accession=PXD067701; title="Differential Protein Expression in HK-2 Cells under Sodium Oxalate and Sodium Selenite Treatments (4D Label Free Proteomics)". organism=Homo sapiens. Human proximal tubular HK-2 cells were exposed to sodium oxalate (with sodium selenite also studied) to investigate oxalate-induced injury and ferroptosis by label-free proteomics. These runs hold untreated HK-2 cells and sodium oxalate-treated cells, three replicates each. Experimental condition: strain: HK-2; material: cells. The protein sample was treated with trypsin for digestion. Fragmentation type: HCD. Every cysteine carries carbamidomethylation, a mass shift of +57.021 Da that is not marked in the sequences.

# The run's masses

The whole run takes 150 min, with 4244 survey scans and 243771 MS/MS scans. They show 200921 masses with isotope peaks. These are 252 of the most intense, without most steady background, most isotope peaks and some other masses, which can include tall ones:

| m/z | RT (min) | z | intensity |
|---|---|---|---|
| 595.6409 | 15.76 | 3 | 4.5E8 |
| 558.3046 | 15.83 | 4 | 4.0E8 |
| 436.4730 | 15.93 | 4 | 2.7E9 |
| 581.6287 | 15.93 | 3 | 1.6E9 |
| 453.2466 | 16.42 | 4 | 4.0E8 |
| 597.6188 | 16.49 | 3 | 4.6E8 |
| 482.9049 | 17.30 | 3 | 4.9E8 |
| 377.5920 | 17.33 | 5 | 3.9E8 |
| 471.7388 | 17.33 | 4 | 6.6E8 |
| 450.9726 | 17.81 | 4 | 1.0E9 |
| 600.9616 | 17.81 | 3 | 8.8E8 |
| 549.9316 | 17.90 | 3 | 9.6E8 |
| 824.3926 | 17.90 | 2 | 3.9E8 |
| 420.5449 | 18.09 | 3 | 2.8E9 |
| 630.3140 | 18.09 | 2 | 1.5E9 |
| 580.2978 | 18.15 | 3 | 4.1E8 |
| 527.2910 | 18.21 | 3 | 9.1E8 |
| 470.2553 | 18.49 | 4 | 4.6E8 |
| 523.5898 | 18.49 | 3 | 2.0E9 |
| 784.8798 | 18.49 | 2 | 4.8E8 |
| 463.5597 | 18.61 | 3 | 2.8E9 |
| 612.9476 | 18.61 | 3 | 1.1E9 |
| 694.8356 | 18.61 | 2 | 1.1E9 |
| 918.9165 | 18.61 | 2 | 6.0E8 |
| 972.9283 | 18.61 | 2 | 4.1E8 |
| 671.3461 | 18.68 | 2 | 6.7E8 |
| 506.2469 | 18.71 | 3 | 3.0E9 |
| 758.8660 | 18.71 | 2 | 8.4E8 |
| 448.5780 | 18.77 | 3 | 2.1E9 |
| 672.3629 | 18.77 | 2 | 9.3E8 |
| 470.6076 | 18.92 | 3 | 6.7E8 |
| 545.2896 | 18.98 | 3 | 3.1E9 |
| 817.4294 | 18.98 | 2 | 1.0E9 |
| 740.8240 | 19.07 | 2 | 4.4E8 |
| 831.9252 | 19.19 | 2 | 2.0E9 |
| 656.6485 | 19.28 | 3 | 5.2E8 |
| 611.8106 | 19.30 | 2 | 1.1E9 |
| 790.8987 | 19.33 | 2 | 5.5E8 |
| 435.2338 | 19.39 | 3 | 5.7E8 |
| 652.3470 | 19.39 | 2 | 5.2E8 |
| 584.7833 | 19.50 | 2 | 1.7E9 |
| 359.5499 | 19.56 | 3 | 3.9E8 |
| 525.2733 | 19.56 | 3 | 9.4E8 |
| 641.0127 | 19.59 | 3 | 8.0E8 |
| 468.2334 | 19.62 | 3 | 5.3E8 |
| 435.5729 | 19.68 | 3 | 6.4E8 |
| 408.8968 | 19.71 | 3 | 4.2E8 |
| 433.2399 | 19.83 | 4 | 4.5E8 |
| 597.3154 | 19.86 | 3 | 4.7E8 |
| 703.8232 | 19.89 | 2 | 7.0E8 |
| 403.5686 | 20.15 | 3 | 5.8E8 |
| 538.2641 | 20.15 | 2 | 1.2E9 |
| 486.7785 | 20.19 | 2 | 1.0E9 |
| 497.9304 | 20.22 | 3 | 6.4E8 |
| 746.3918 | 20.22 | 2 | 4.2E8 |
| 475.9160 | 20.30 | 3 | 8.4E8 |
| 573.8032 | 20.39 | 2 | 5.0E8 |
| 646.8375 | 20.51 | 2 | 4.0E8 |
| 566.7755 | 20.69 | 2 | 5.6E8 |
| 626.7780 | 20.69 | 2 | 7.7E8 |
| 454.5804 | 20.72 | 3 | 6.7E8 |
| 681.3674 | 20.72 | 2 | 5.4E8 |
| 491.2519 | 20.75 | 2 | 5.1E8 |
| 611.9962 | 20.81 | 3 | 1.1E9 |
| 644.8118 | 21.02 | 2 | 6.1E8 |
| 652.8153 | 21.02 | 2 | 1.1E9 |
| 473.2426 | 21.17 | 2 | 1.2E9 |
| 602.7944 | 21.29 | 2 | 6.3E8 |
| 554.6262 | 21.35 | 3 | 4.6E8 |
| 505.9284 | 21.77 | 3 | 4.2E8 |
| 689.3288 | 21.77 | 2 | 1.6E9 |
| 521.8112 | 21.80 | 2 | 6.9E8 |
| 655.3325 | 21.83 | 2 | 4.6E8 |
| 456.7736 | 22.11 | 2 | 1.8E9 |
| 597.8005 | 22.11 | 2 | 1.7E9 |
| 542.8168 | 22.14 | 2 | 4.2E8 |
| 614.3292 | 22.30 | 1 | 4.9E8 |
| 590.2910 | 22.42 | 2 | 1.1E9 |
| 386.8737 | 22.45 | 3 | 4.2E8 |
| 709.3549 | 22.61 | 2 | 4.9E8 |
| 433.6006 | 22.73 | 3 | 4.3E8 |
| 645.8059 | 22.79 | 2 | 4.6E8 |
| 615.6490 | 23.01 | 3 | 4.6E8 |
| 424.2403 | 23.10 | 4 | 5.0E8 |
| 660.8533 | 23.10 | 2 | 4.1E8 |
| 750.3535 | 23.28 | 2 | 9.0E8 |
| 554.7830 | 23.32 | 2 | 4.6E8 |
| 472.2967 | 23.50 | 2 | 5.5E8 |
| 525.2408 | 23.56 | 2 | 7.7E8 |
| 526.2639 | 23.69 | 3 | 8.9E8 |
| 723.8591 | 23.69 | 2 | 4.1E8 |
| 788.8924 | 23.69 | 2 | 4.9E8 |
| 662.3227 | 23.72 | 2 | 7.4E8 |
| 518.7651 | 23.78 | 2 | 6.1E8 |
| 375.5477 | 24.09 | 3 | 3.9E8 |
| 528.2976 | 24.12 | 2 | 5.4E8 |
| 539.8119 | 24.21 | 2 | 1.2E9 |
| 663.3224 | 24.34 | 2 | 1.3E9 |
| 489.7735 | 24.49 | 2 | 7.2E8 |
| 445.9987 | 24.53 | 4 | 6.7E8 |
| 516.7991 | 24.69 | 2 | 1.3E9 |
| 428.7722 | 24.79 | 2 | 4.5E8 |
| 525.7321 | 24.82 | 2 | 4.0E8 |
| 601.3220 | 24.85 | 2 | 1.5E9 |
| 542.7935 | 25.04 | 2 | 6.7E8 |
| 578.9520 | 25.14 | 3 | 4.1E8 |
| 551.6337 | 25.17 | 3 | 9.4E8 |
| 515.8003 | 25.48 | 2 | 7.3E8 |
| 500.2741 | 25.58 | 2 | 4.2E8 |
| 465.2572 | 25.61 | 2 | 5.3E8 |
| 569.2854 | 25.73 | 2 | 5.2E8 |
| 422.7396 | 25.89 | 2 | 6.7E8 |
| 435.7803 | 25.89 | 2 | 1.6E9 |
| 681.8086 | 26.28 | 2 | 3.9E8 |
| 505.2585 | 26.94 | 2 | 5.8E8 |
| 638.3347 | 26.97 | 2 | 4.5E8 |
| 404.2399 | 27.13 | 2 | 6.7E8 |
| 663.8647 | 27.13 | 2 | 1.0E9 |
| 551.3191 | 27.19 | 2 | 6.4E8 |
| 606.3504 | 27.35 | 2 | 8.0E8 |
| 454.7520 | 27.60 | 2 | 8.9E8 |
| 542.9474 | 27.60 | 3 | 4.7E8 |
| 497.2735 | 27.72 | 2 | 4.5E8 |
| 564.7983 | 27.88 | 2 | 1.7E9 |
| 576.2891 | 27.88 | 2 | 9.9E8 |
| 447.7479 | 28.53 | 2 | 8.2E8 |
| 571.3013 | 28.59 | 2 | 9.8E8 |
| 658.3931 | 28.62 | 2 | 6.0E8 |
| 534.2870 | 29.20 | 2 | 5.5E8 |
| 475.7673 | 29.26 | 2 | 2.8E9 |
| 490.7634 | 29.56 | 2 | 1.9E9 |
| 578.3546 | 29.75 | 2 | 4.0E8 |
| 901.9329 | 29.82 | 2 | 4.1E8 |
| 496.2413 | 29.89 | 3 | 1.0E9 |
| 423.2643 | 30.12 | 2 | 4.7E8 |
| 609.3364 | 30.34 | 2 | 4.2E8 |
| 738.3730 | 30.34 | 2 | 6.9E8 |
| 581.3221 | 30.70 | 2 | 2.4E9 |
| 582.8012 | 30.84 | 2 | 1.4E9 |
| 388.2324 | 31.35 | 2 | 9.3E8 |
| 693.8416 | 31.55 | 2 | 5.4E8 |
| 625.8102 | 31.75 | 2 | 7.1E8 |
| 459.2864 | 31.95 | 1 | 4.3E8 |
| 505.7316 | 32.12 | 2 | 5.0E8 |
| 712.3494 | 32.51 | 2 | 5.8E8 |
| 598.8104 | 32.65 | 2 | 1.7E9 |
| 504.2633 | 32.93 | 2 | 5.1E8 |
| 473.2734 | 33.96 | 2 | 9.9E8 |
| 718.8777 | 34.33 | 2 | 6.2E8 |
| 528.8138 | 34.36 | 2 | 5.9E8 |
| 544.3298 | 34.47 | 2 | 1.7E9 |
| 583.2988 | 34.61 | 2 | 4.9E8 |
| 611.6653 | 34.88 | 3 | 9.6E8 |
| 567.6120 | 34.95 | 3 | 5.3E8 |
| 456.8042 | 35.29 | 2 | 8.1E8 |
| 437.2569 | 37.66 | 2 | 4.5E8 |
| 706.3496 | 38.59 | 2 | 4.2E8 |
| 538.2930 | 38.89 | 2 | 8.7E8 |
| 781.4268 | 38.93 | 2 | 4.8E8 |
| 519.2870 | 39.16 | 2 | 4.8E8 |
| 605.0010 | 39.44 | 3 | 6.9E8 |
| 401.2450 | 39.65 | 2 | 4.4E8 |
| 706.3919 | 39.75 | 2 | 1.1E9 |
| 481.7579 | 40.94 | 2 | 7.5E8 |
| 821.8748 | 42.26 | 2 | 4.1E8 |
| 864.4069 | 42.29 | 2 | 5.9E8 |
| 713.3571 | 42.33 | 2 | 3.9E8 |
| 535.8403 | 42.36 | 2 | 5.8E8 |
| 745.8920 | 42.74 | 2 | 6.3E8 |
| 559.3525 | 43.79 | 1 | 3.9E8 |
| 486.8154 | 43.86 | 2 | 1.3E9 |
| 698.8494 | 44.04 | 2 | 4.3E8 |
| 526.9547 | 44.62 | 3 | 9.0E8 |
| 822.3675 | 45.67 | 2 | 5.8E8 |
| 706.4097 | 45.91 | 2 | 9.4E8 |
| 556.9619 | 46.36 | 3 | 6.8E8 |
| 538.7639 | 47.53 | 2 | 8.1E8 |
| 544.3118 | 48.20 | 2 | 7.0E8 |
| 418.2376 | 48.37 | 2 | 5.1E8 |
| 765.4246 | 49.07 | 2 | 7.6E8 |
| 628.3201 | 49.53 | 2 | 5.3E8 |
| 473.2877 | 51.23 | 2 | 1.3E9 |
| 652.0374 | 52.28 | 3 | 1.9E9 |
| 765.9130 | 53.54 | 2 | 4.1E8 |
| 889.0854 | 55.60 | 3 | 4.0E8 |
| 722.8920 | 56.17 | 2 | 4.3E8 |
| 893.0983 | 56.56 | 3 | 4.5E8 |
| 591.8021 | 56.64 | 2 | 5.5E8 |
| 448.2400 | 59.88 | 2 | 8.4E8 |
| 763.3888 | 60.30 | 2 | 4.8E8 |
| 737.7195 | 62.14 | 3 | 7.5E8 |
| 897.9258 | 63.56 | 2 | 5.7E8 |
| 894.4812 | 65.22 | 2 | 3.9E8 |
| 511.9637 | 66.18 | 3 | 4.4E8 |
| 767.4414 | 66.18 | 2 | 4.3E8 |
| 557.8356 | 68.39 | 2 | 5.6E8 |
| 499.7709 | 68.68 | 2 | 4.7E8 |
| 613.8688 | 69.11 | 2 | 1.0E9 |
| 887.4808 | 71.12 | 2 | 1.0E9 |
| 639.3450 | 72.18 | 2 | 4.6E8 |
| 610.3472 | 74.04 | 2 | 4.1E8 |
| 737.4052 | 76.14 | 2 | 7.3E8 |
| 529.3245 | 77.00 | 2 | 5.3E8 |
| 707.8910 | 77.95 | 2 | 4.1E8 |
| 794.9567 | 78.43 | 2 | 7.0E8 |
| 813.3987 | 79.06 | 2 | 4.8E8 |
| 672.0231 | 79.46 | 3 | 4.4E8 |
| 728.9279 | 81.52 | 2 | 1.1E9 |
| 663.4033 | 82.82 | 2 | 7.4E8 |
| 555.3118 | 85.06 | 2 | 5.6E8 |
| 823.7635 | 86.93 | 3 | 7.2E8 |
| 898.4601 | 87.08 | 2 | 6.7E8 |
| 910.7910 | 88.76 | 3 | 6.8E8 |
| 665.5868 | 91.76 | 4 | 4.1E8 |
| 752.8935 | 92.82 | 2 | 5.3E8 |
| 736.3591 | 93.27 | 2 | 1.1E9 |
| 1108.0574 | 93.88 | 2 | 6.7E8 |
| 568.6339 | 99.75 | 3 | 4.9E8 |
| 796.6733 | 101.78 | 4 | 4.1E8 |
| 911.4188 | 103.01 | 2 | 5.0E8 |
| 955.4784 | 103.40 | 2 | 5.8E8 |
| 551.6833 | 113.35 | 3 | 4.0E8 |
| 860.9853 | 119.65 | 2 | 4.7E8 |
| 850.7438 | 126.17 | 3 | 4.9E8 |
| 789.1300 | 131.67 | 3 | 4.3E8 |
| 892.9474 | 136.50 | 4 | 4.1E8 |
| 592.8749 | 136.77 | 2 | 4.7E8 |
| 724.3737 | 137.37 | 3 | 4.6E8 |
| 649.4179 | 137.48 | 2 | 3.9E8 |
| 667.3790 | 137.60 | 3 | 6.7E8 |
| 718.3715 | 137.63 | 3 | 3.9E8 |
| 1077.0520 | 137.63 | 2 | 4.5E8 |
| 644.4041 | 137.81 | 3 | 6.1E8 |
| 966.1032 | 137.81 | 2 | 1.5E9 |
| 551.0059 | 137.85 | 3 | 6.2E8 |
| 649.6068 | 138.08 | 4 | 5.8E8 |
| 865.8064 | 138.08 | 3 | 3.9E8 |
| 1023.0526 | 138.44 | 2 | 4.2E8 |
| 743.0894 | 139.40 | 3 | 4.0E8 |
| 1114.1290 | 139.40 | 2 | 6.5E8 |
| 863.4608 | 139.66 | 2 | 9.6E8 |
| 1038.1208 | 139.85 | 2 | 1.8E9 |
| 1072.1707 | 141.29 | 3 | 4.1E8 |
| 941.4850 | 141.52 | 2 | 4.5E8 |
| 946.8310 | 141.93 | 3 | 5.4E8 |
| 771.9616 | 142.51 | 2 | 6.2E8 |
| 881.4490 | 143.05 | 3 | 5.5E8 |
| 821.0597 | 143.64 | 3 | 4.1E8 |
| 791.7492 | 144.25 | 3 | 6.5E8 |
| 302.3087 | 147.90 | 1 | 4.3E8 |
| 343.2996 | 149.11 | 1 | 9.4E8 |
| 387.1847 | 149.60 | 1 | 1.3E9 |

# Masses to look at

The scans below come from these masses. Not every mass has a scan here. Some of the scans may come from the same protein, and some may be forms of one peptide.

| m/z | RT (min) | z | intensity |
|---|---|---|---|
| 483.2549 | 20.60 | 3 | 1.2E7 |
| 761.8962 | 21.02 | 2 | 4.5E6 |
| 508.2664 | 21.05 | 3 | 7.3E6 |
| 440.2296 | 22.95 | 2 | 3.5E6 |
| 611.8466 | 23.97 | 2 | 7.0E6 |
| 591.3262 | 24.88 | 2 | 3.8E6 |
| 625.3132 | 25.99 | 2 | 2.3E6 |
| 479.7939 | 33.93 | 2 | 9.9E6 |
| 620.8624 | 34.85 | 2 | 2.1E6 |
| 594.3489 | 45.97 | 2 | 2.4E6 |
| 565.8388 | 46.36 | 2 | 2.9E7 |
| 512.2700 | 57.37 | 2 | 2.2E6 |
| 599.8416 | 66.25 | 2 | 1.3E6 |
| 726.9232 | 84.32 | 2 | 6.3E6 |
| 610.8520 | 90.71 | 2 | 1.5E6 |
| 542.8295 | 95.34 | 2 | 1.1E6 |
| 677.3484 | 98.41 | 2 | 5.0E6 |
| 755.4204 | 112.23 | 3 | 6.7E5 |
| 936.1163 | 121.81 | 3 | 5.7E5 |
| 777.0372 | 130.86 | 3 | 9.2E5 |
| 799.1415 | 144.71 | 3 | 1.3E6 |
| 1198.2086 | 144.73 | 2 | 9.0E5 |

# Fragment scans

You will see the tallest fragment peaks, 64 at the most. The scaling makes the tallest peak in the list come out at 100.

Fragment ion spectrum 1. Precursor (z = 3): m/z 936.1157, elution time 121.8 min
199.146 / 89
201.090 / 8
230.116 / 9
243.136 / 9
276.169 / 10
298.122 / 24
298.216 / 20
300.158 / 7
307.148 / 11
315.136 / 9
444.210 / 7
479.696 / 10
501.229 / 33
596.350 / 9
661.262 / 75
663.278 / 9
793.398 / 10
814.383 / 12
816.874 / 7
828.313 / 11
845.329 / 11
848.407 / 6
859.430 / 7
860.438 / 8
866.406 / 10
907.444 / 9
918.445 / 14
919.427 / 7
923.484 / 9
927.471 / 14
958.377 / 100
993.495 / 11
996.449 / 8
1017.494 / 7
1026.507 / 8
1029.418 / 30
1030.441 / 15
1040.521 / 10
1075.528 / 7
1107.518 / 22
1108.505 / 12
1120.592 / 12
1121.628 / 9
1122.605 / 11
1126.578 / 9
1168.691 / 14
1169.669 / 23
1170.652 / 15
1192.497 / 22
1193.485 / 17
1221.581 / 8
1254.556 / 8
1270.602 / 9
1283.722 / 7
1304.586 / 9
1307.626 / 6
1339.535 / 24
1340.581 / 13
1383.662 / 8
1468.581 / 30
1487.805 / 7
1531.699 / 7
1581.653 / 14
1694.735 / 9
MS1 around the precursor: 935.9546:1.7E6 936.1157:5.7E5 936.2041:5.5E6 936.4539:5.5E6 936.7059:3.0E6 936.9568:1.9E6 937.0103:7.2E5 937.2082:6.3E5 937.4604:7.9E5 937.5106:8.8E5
Fragment ions: {"y(7)": 793.40, "b(9)": 919.43, "y(12)": 1383.66}
Best hit: LTEMAASSQGNFEGNFESLDLAEFAK
Posterior probability: 0.60

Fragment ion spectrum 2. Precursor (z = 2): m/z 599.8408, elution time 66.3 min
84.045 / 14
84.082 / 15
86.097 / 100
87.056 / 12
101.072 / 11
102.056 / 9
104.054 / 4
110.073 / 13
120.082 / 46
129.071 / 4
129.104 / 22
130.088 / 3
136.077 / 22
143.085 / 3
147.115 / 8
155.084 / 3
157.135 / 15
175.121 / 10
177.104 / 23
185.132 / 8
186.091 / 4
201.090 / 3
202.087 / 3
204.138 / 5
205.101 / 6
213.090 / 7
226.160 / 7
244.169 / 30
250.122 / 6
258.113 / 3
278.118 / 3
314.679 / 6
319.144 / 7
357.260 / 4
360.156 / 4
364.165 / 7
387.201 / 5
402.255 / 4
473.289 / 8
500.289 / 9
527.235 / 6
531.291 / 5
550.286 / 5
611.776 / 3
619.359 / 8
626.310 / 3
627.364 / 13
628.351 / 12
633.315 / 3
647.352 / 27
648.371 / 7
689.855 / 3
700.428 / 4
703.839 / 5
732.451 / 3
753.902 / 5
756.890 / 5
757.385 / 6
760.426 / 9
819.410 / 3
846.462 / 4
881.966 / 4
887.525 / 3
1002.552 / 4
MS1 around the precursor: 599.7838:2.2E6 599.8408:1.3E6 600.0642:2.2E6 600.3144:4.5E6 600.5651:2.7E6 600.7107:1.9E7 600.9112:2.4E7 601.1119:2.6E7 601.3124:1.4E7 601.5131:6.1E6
Fragment ions: -
Best hit: not identified

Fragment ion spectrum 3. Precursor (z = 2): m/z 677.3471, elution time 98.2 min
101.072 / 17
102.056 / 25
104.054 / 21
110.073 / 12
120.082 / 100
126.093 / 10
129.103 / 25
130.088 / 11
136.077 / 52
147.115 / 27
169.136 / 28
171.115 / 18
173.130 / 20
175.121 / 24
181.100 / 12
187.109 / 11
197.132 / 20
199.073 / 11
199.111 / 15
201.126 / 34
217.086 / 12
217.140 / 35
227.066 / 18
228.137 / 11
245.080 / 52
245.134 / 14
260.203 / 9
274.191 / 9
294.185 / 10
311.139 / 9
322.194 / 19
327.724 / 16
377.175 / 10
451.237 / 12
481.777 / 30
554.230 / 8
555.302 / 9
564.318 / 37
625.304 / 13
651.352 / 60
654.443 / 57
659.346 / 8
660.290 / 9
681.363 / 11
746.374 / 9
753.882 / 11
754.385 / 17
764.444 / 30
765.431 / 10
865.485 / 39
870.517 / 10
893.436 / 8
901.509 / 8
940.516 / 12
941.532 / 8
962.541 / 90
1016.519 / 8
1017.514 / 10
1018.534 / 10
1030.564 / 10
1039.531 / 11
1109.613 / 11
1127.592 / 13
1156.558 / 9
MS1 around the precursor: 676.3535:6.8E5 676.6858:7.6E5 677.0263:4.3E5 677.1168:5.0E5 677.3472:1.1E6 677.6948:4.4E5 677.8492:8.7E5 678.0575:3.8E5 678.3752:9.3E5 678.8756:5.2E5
Fragment ions: {"a(1)": 102.06, "immonium F": 120.08, "internal PT-28": 171.12, "internal IS-28": 173.13, "y(1)": 175.12, "internal PT-18": 181.10, "internal PT": 199.11, "internal IS": 201.13, "a(2)": 217.09, "b(2)-18": 227.07, "b(2)": 245.08, "y(2)": 322.19, "y(3)": 451.24, "y(8)(2+)": 481.78, "y(9)(2+)": 555.30, "y(4)": 564.32, "y(5)": 651.35, "y(6)": 764.44, "y(7)": 865.49, "y(8)": 962.54, "y(9)": 1109.61}
Best hit: EDFPTISLEFR
Posterior probability: 0.99

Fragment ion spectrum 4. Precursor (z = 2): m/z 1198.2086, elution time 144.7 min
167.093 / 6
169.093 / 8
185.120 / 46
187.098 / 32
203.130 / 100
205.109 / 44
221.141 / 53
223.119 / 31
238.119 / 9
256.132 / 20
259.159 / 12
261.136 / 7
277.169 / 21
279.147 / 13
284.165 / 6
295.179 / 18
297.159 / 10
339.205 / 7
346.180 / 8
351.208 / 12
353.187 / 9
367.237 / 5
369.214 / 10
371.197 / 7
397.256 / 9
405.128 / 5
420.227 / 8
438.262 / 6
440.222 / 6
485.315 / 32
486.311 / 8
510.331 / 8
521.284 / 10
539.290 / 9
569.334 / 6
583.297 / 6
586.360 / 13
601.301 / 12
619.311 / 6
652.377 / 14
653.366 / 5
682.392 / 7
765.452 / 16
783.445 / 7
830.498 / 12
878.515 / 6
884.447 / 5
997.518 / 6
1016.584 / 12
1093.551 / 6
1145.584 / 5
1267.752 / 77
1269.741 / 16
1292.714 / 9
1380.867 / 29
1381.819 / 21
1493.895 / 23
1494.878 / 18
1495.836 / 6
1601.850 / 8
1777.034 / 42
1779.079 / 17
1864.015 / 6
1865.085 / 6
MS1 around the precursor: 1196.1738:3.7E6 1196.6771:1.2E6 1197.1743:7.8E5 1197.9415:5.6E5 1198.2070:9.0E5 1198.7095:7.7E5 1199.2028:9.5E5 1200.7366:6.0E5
Fragment ions: {"internal PAS-18": 238.12, "internal PAS": 256.13, "internal PIQ": 339.21, "b(3)-18": 346.18, "internal SLPA": 369.21, "internal SPSV": 371.20, "y(4)": 485.32, "internal PSVIL": 510.33, "y(5)-17": 569.33, "y(5)": 586.36, "b(6)-18": 601.30, "b(6)": 619.31, "y(12)-17(2+)": 682.39, "b(9)-18": 884.45, "b(10)-18": 997.52, "y(19)(2+)": 1016.58, "y(11)": 1267.75, "y(13)": 1493.90, "y(16)": 1777.03}
Best hit: YSLPASPSVILPIQVMLTPLQK
Posterior probability: 0.90

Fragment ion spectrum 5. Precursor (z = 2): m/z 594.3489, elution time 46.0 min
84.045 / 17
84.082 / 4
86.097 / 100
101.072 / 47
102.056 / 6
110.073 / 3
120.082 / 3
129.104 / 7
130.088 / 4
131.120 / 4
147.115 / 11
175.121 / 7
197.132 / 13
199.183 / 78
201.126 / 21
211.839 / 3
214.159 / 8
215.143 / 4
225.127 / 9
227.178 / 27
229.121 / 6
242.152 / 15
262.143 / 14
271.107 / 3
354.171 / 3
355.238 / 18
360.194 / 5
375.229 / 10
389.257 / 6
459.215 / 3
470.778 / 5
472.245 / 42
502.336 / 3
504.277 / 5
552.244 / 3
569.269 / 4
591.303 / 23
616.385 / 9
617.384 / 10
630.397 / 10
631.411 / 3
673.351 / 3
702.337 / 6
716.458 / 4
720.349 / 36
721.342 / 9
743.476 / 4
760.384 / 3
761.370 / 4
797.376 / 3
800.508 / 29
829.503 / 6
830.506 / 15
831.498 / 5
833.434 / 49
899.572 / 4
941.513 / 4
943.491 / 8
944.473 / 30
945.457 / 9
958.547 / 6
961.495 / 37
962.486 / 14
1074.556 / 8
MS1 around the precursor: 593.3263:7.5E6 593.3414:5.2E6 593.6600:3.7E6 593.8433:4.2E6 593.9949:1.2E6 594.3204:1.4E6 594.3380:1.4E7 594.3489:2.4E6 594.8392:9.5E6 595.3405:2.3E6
Fragment ions: {"immonium L/I": 86.10, "y(1)": 175.12, "b(4)-18": 271.11, "y(6)": 630.40, "y(7)": 743.48, "y(8)": 800.51, "y(9)": 899.57}
Best hit: GSSGVGLTAAVLR
Posterior probability: 0.75

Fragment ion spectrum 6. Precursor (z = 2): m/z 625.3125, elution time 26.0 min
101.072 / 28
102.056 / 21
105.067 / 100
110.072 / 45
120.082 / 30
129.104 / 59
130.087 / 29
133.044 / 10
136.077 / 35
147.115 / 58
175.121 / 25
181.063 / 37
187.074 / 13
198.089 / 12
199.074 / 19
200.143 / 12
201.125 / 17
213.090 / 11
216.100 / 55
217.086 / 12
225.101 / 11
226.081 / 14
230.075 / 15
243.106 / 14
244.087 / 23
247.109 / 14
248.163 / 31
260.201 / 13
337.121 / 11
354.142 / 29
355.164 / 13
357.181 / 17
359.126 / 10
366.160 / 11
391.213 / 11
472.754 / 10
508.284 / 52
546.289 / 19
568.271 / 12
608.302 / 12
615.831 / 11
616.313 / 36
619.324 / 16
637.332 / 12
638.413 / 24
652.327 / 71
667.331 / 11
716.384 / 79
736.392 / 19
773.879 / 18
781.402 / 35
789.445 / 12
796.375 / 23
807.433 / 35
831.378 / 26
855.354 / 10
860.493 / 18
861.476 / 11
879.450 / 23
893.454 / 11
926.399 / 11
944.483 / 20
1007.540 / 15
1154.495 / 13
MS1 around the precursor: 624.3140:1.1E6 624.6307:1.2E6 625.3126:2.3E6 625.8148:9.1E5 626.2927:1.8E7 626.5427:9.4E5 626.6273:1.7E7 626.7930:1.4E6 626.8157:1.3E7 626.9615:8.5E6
Fragment ions: {"a(1)": 101.07, "immonium E": 102.06, "immonium Y": 136.08, "y(1)": 175.12, "b(2)-18": 225.10, "b(2)-17": 226.08, "b(2)": 243.11, "b(3)-17": 354.14, "parent-18(2+)": 616.31, "y(5)": 619.32, "y(6)": 716.38, "b(7)": 831.38, "y(7)": 879.45}
Best hit: QNQYPAELMR
Posterior probability: 0.99

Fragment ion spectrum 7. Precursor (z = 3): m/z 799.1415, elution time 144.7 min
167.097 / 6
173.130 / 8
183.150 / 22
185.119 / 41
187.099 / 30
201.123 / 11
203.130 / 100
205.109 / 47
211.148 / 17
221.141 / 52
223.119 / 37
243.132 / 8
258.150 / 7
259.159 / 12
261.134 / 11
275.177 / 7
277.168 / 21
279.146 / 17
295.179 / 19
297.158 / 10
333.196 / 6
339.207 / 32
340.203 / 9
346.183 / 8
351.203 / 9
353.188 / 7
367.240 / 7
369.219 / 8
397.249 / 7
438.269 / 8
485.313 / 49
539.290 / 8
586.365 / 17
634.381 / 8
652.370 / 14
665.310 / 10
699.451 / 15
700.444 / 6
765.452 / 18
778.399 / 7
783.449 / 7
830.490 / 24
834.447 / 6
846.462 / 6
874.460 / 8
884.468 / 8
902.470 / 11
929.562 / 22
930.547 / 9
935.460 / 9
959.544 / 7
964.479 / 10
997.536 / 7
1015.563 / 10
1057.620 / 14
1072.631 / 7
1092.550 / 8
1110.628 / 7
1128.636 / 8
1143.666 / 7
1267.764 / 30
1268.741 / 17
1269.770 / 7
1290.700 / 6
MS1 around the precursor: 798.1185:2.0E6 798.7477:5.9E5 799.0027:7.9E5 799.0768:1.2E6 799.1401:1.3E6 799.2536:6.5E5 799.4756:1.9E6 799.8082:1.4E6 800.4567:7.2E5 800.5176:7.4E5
The same neutral mass as scan 4, at another charge and at about the same time. Recurring here: scan 4's y(4), y(5) and y(11).
Fragment ions: {"y(2)-17": 258.15, "y(2)": 275.18, "internal PIQ": 339.21, "b(3)-18": 346.18, "internal PASP": 353.19, "internal SLPA": 369.22, "internal PSVI": 397.25, "y(4)": 485.31, "internal PASPSV": 539.29, "y(5)": 586.37, "y(11)(2+)": 634.38, "y(6)": 699.45, "y(7)": 830.49, "b(9)-18": 884.47, "b(9)": 902.47, "y(8)": 929.56, "b(10)-18": 997.54, "b(10)": 1015.56, "y(9)": 1057.62, "b(11)-18": 1110.63, "b(11)": 1128.64, "y(11)": 1267.76}
Best hit: YSLPASPSVILPIQVMLTPLQK
Posterior probability: 0.90

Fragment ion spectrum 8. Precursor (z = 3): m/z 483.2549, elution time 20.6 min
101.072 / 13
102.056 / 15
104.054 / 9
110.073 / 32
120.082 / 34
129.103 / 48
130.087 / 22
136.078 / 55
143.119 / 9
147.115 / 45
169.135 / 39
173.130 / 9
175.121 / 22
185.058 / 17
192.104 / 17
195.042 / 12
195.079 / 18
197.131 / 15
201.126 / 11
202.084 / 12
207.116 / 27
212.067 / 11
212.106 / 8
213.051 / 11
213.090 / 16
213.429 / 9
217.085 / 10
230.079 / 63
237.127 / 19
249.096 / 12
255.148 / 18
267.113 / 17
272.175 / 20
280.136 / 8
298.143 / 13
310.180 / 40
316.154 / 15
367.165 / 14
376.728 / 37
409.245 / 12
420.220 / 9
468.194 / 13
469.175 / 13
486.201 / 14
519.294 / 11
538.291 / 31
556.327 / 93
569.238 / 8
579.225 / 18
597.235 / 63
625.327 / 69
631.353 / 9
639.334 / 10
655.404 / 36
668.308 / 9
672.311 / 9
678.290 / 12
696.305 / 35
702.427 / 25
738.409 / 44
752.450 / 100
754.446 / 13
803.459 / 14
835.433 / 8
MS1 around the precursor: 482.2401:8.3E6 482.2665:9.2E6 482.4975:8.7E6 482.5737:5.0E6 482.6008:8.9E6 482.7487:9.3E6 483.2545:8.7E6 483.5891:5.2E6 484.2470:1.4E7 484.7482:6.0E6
Fragment ions: {"immonium Q": 101.07, "a(1)": 102.06, "immonium H": 110.07, "y(1)": 175.12, "y(2)-17": 255.15, "b(2)": 267.11, "y(2)": 272.18, "y(7)(2+)": 376.73, "b(4)": 469.18, "y(5)": 556.33, "a(5)": 569.24, "b(5)-18": 579.23, "b(5)": 597.24, "a(6)": 668.31, "b(6)-18": 678.29, "b(6)": 696.31, "y(7)": 752.45}
Best hit: EHSDQVPVGNIPR
Posterior probability: 0.99

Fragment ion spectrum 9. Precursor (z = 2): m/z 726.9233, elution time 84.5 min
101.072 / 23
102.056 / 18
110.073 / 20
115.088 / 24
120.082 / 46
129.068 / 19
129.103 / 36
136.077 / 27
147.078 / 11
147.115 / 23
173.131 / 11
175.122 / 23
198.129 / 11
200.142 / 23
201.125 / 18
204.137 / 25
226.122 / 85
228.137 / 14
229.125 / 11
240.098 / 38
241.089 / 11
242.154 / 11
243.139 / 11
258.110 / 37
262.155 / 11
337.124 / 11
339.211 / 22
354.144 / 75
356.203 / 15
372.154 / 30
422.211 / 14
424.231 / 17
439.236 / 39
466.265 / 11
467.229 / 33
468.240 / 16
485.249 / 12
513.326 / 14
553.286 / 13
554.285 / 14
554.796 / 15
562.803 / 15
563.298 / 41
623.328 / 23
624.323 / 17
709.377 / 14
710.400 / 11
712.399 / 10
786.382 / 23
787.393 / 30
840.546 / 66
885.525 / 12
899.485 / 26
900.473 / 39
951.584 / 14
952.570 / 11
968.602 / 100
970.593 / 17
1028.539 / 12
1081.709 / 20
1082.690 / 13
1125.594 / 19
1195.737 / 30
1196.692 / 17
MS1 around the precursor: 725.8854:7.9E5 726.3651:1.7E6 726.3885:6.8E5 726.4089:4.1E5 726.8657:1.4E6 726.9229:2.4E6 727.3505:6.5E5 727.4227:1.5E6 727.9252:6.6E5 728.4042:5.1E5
Fragment ions: {"immonium Q": 101.07, "a(1)": 102.06, "y(1)": 175.12, "b(2)-18": 240.10, "b(2)-17": 241.09, "b(2)": 258.11, "y(2)": 262.16, "b(3)-18": 354.14, "b(3)": 372.15, "b(4)-18": 467.23, "b(4)": 485.25, "y(8)": 840.55, "y(9)-17": 951.58, "y(9)": 968.60, "y(10)": 1081.71, "y(11)": 1195.74}
Best hit: EQNIQLPAALLSR
Posterior probability: 0.99

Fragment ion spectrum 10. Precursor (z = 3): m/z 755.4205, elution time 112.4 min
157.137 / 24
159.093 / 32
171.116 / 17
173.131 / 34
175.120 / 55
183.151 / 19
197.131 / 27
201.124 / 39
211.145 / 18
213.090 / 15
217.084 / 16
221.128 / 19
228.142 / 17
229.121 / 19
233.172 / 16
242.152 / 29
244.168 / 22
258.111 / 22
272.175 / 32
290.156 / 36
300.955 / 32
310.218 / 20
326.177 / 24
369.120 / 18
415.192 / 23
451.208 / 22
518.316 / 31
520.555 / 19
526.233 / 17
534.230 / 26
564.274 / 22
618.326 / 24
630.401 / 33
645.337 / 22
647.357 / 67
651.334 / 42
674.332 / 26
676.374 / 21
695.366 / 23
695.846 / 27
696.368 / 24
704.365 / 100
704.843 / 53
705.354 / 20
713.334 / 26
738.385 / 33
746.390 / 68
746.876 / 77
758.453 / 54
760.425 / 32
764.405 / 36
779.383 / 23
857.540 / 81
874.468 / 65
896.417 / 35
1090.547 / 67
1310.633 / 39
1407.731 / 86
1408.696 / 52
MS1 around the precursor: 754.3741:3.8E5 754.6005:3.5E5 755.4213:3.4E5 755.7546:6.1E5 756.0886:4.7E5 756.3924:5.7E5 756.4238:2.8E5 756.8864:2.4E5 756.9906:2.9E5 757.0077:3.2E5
Fragment ions: {"y(1)": 175.12, "y(4)": 518.32, "b(5)": 630.40, "y(5)": 647.36, "y(12)-17(2+)": 695.85, "b(6)": 758.45, "y(6)": 760.43, "b(7)": 857.54, "y(7)": 874.47, "y(9)": 1090.55, "y(11)": 1310.63}
Best hit: KQFLLQVPGYSENLELMVR
Posterior probability: 0.99

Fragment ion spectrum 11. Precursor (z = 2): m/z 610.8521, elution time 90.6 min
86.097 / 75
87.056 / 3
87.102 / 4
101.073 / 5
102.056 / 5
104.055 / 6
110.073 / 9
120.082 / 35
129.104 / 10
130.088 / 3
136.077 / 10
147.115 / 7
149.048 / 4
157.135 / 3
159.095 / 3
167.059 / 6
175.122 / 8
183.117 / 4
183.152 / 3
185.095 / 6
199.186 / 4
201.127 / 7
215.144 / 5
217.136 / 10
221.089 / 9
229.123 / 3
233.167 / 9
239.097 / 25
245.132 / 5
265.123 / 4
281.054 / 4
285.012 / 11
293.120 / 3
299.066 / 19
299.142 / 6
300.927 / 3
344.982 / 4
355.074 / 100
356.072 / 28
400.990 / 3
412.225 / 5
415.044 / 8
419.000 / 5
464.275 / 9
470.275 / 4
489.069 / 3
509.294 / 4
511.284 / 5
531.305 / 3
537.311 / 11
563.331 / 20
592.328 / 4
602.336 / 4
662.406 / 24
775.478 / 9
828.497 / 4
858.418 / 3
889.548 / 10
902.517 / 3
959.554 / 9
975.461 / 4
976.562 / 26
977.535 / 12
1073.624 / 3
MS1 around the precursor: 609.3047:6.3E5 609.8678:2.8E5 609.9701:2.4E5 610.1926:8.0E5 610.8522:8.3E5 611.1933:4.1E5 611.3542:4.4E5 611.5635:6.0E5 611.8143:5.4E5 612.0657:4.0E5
Fragment ions: {"immonium L/I": 86.10, "immonium N": 87.06, "immonium L/I M+1": 87.10, "immonium F": 120.08, "y(1)": 175.12, "a(2)": 217.14, "b(2)": 245.13, "internal PSNL": 412.23, "y(10)(2+)": 537.31, "y(5)": 563.33, "parent-17(2+)": 602.34, "y(6)": 662.41, "y(7)": 775.48, "y(8)": 889.55, "y(9)-17": 959.55, "y(9)": 976.56, "y(10)": 1073.62}
Best hit: FPSNLVVAAFR
Posterior probability: 0.99

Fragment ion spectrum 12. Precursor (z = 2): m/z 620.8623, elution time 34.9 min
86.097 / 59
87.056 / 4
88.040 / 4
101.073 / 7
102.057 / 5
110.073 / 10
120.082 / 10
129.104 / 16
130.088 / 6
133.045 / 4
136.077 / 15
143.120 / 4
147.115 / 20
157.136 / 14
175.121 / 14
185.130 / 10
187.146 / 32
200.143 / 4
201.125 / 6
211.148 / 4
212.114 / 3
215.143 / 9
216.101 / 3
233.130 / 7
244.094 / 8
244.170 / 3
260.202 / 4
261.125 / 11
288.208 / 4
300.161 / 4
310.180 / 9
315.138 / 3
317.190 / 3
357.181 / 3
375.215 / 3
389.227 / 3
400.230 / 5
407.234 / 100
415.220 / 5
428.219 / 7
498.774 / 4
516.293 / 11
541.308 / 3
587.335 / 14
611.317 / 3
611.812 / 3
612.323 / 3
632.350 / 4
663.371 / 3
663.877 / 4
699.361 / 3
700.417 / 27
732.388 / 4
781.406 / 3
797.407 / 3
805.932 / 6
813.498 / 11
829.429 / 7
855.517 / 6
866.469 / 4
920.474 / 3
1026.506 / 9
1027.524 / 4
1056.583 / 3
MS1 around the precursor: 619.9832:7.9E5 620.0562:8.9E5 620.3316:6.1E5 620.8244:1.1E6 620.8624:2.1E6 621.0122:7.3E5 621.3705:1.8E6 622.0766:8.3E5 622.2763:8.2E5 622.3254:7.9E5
Fragment ions: {"immonium L/I": 86.10, "immonium N": 87.06, "immonium D": 88.04, "immonium Q": 101.07, "a(2)": 157.14, "y(1)": 175.12, "b(2)": 185.13, "b(3)": 300.16, "internal DQI": 357.18, "b(4)": 428.22, "y(5)": 516.29, "b(5)": 541.31, "y(6)": 587.34, "y(7)": 700.42, "y(8)": 813.50, "y(10)": 1056.58}
Best hit: LADQILAGNAVR
Posterior probability: 0.99

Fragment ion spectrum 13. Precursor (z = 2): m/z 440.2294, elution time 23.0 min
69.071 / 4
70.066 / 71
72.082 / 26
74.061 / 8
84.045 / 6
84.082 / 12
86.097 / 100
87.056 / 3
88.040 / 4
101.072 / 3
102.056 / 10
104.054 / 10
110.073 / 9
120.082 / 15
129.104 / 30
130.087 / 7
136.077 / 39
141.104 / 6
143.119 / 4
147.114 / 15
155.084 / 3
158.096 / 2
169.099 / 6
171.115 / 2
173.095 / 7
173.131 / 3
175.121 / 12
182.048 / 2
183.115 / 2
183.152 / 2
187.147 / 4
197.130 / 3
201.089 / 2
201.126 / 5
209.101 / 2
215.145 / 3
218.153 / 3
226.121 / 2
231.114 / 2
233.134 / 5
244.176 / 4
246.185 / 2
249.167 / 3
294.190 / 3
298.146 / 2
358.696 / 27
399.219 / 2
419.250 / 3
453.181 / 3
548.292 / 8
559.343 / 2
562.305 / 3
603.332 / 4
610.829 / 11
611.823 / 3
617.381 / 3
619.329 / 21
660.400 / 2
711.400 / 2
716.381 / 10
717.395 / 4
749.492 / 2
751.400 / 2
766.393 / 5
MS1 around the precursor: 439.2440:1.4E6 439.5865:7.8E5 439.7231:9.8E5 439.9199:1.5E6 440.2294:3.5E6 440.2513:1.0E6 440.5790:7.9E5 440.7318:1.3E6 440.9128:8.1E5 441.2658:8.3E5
Compared with scan 6, this peptide measures about 370.17 Da lighter. Shared peaks include scan 6's y(1), y(5) and y(6).
Fragment ions: {"immonium P": 70.07, "immonium E-18": 84.05, "immonium L/I": 86.10, "immonium E": 102.06, "immonium M": 104.05, "immonium Y": 136.08, "internal PA-28": 141.10, "y(1)-17": 158.10, "internal PA": 169.10, "internal AE-28": 173.10, "y(1)": 175.12, "internal AE": 201.09, "a(2)": 233.13, "internal PAE": 298.15, "y(6)(2+)": 358.70, "y(3)": 419.25, "y(4)": 548.29, "y(5)": 619.33, "y(6)": 716.38}
Best hit: YPAELMR
Posterior probability: 0.95

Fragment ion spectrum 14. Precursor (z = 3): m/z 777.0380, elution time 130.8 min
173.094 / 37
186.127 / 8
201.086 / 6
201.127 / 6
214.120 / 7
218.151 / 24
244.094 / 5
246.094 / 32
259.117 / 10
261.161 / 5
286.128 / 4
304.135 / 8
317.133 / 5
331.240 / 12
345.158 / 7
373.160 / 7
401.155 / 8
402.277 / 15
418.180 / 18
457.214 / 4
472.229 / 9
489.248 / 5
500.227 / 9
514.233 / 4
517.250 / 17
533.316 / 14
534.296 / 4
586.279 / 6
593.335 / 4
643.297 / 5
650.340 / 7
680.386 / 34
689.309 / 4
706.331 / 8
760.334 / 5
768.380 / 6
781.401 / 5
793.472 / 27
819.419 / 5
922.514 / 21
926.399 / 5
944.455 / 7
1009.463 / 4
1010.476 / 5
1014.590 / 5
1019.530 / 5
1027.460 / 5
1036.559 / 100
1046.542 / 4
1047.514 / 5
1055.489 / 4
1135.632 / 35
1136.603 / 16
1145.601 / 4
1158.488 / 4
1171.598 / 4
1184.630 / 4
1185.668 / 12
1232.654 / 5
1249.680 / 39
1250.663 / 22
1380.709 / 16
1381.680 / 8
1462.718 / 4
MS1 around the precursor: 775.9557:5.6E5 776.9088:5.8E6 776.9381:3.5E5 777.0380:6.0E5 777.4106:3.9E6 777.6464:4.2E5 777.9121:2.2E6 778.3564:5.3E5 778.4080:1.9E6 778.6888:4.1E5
Fragment ions: {"y(2)": 261.16, "b(10)(2+)": 514.23, "b(5)": 586.28, "y(10)-17(2+)": 643.30, "y(5)": 650.34, "y(6)": 781.40, "b(9)": 926.40, "y(7)": 944.46, "b(10)-18": 1009.46, "b(10)": 1027.46, "y(8)-17": 1055.49, "b(11)": 1158.49, "y(9)": 1171.60}
Best hit: HDAVYGPADTMVQYMELFNK
Posterior probability: 0.90
Probably co-isolated: TAMNVNEIFMAIAK [z=2] - b(2) 173.09, y(2) 218.15, b(3) 304.14, y(3) 331.24, y(4) 402.28, b(4) 418.18, b(5) 517.25, y(5) 533.32, y(6) 680.39, b(7) 760.33, y(7) 793.47, y(8) 922.51, y(9) 1036.56, y(10) 1135.63, y(11) 1249.68, y(12) 1380.71

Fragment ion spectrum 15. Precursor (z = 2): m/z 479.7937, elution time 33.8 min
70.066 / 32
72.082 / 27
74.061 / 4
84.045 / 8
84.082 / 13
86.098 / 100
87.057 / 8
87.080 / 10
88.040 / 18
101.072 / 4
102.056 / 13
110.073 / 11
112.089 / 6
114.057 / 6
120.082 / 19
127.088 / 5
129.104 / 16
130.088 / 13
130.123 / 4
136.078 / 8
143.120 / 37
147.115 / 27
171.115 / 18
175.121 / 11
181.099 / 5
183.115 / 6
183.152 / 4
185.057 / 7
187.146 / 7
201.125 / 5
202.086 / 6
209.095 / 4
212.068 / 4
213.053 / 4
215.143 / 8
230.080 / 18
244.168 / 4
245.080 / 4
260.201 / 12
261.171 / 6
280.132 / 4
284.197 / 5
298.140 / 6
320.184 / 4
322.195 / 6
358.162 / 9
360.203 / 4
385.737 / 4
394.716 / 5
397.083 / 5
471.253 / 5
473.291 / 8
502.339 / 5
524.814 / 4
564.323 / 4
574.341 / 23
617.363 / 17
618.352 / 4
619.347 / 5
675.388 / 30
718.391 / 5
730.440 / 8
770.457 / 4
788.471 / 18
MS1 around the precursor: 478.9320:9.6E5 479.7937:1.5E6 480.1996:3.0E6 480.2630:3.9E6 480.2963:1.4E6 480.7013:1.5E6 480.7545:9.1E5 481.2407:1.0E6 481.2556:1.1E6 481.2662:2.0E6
Fragment ions: {"immonium T": 74.06, "immonium L/I": 86.10, "immonium N": 87.06, "immonium R-17": 112.09, "a(2)": 143.12, "b(2)": 171.12, "y(1)": 175.12, "b(3)": 284.20, "y(3)": 360.20, "y(7)-18(2+)": 385.74, "y(4)": 473.29, "y(5)": 574.34, "y(6)": 675.39, "y(7)-18": 770.46, "y(7)": 788.47}
Best hit: GILTTLNAR
Posterior probability: 0.99

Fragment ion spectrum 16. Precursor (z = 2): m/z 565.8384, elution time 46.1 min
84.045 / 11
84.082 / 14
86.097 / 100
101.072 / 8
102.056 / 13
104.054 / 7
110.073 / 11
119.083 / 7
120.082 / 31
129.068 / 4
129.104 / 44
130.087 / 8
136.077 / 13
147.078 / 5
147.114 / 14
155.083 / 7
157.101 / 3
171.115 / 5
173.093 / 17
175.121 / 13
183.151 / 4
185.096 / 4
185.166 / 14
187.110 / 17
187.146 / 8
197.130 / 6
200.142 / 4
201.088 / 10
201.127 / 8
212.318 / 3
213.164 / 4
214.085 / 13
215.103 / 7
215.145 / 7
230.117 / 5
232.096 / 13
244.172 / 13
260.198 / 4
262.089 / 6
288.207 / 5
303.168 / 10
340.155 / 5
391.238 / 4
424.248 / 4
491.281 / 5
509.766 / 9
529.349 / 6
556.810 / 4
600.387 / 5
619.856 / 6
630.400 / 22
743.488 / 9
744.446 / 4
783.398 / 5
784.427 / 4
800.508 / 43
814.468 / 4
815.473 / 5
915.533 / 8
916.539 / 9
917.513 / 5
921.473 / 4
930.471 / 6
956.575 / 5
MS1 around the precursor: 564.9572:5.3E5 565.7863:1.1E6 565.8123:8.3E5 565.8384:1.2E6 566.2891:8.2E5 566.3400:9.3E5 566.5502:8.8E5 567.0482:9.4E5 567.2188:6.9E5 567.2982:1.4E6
Fragment ions: {"immonium L/I": 86.10, "a(2)": 147.08, "y(1)": 175.12, "b(3)-18": 214.09, "b(3)": 232.10, "y(2)": 288.21, "y(5)": 529.35, "y(6)": 630.40, "y(7)": 743.49, "y(8)": 800.51}
Best hit: SSGVGLTAAVLR
Posterior probability: 0.99

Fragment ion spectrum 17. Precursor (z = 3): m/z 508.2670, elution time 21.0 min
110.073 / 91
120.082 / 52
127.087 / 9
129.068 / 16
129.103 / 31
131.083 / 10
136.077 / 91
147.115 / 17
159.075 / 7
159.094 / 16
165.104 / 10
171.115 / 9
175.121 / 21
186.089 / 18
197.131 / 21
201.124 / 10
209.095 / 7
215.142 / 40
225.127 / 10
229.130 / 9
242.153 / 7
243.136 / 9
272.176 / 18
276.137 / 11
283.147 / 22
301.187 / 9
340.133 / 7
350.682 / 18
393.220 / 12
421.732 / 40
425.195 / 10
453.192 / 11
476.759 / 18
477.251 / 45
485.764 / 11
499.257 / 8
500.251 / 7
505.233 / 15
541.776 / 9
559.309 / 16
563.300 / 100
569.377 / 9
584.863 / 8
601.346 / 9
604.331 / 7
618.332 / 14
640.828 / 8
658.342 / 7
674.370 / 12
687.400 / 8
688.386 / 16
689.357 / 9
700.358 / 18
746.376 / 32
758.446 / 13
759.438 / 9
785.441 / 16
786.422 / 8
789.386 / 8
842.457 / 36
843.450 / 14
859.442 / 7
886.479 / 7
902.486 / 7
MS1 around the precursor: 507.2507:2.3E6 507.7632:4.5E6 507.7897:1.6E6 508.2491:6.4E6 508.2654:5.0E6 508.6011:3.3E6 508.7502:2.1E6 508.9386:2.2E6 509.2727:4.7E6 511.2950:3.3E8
Fragment ions: {"immonium F": 120.08, "immonium Y": 136.08, "y(1)": 175.12, "a(2)": 215.14, "b(2)-18": 225.13, "b(2)": 243.14, "y(2)": 272.18, "y(7)(2+)": 393.22, "y(8)(2+)": 421.73, "y(9)-18(2+)": 476.76, "y(9)-17(2+)": 477.25, "y(9)(2+)": 485.76, "y(5)": 601.35, "y(11)(2+)": 640.83, "y(6)": 688.39, "y(7)": 785.44, "y(8)": 842.46}
Best hit: ELYFQGPSSNKPR
Posterior probability: 0.99

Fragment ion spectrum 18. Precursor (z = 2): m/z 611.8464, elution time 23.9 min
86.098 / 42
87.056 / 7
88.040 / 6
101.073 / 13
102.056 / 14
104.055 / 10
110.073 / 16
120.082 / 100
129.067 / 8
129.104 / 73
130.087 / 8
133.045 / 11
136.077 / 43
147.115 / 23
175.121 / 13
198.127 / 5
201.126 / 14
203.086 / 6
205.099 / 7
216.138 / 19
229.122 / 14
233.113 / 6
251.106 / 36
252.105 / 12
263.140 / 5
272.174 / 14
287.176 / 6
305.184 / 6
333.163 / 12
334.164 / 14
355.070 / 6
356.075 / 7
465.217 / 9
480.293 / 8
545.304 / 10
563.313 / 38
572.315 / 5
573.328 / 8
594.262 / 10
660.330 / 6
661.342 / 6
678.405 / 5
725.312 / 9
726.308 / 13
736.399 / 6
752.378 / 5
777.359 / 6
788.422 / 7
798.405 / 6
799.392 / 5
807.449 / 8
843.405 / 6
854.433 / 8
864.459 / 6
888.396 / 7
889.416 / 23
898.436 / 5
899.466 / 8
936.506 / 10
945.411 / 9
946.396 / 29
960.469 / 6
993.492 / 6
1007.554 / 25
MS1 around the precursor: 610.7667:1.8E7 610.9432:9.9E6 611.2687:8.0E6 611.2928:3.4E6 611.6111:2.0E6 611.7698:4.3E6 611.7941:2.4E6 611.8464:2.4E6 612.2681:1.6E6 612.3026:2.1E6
Fragment ions: {"immonium E": 102.06, "immonium F": 120.08, "y(1)-18": 129.10, "y(1)-17": 130.09, "y(1)": 147.12, "b(2)-18": 198.13, "b(2)": 216.14, "b(3)": 287.18, "y(4)": 480.29, "y(6)": 678.41, "y(7)": 807.45, "y(8)": 936.51, "b(9)-17": 960.47, "y(9)": 1007.55}
Best hit: SKAEEVVSFVK
Posterior probability: 0.99

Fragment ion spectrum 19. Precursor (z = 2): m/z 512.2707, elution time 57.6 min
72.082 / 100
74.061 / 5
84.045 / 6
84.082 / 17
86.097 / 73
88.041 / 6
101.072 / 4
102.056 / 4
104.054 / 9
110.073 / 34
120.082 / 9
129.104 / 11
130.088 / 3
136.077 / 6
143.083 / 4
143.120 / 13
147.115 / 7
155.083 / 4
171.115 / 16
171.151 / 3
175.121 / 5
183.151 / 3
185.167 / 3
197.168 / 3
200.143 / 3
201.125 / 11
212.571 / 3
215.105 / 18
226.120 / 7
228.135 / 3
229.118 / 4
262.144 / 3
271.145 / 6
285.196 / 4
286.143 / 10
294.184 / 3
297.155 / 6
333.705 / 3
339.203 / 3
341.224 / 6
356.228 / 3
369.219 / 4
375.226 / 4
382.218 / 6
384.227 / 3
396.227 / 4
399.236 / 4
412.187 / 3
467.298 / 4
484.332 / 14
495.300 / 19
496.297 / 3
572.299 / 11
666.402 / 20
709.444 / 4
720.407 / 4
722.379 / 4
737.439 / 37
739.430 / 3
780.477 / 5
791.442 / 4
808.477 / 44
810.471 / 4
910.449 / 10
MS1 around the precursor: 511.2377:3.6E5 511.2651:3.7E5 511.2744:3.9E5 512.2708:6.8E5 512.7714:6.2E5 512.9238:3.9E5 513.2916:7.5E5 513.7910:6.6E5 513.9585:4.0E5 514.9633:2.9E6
Fragment ions: {"immonium E-18": 84.05, "immonium K-17": 84.08, "immonium L/I": 86.10, "immonium D": 88.04, "immonium E": 102.06, "immonium M": 104.05, "immonium F": 120.08, "y(1)-18": 129.10, "y(1)-17": 130.09, "a(2)": 143.12, "y(1)": 147.12, "b(2)": 171.12, "y(2)": 262.14, "y(3)": 375.23, "y(6)": 722.38, "y(8)": 910.45}
Best hit: IGMAEFLDK
Posterior probability: 0.85

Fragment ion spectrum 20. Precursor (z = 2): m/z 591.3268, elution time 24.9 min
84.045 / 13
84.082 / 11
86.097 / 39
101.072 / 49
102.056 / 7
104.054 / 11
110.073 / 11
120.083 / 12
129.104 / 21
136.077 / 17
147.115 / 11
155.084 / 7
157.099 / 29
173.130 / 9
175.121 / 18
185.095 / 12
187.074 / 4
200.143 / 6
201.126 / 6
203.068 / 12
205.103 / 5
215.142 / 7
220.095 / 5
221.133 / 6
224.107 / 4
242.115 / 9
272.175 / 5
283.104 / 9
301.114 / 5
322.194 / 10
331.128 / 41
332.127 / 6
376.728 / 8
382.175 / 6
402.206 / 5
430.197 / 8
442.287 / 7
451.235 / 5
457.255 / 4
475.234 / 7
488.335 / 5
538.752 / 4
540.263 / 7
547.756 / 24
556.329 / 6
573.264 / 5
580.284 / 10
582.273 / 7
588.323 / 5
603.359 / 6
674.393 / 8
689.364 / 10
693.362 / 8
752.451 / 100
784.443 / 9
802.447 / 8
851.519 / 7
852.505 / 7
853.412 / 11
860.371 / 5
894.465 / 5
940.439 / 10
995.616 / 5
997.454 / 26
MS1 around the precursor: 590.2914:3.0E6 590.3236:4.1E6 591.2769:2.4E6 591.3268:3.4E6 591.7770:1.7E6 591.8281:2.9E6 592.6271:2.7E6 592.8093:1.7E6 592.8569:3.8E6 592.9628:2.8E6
Relative to scan 8, the neutral mass is about 266.10 Da lighter. Shared peaks include that scan's y(1), y(2), y(5), y(7) and y(7)(2+). Moved by the same mass: that scan's b(4) to 203.07 (b(2) here), b(5) to 331.13 (b(3) here), b(6) to 430.20 (b(4) here).
Fragment ions: {"immonium Q-17": 84.05, "immonium L/I": 86.10, "immonium Q": 101.07, "y(1)": 175.12, "b(2)": 203.07, "y(2)": 272.18, "b(3)": 331.13, "y(7)(2+)": 376.73, "b(4)": 430.20, "y(5)": 556.33, "y(7)": 752.45, "y(8)": 851.52}
Best hit: SDQVPVGNIPR
Posterior probability: 0.99

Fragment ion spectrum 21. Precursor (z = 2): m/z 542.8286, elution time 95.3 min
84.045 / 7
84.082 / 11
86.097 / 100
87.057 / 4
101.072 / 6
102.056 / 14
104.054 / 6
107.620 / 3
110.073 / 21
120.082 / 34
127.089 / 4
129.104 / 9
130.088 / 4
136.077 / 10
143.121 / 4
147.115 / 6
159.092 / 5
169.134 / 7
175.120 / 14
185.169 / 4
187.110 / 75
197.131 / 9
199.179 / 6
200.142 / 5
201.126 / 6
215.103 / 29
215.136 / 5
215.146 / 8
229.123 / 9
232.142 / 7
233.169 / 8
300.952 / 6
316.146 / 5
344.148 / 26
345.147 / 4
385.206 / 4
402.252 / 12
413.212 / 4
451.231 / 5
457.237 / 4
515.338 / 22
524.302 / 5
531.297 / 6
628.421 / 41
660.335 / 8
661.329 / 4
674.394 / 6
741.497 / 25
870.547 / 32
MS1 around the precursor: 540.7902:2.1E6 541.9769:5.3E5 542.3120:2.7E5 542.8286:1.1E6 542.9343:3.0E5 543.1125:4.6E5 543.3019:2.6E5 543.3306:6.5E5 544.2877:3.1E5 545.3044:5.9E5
Fragment ions: {"immonium E-18": 84.05, "immonium L/I": 86.10, "immonium N": 87.06, "immonium E": 102.06, "y(1)": 175.12, "a(2)": 187.11, "b(2)": 215.10, "a(3)": 316.15, "b(3)": 344.15, "y(3)": 402.25, "b(4)": 457.24, "y(4)": 515.34, "y(5)": 628.42, "y(6)": 741.50, "y(7)": 870.55}
Best hit: DVEILLNLR
Posterior probability: 0.99

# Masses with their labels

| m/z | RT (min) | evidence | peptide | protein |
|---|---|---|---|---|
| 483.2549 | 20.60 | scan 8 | EHSDQVPVGNIPR | MCM7 |
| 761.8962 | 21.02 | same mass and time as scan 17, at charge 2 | ELYFQGPSSNKPR | MCM7 |
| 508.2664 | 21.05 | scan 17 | ELYFQGPSSNKPR | MCM7 |
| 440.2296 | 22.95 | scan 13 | YPAELMR | MCM7 |
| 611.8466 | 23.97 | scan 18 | SKAEEVVSFVK | FUNDC2 |
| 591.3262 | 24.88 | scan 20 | SDQVPVGNIPR | MCM7 |
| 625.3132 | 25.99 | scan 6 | QNQYPAELMR | MCM7 |
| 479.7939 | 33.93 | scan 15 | GILTTLNAR | MCM7 |
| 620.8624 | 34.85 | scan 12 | LADQILAGNAVR | BYSL |
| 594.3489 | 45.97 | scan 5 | GSSGVGLTAAVLR (uncertain) | MCM7, if the peptide is right |
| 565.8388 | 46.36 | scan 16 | SSGVGLTAAVLR | MCM7 |
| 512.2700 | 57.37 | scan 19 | IGMAEFLDK | FDFT1 |
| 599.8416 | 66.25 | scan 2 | unassigned | - |
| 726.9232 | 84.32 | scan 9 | EQNIQLPAALLSR | MCM7 |
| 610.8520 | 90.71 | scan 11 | FPSNLVVAAFR | SLC1A4 |
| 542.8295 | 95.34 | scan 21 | DVEILLNLR | RINT1 |
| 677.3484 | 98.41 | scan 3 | EDFPTISLEFR | FDFT1 |
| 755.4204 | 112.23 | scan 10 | KQFLLQVPGYSENLELMVR | KCTD14 |
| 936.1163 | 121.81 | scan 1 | LTEMAASSQGNFEGNFESLDLAEFAK (uncertain) | FUNDC2, if the peptide is right |
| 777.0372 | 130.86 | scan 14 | HDAVYGPADTMVQYMELFNK | MED20 |
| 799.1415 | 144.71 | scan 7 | YSLPASPSVILPIQVMLTPLQK | RINT1 |
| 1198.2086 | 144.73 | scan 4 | YSLPASPSVILPIQVMLTPLQK | RINT1 |

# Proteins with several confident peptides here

- Scans 3 and 19: 2 peptides of Squalene synthase (FDFT1, P37268). These scans cover residues 123-133 and 152-160 of its 417 residues.
- Scans 4, 7 and 21: 2 peptides of RAD50-interacting protein 1 (RINT1, Q6NUQ1). These scans cover residues 294-315 and 776-784 of its 792 residues.
- Scans 6, 8, 9, 13, 15, 16, 17 and 20: 8 peptides of DNA replication licensing factor MCM7 (MCM7, P33993). These scans cover residues 123-132, 135-147, 239-251, 409-420, 473-481 and 502-514 of its 719 residues. Scan 5 may belong here too.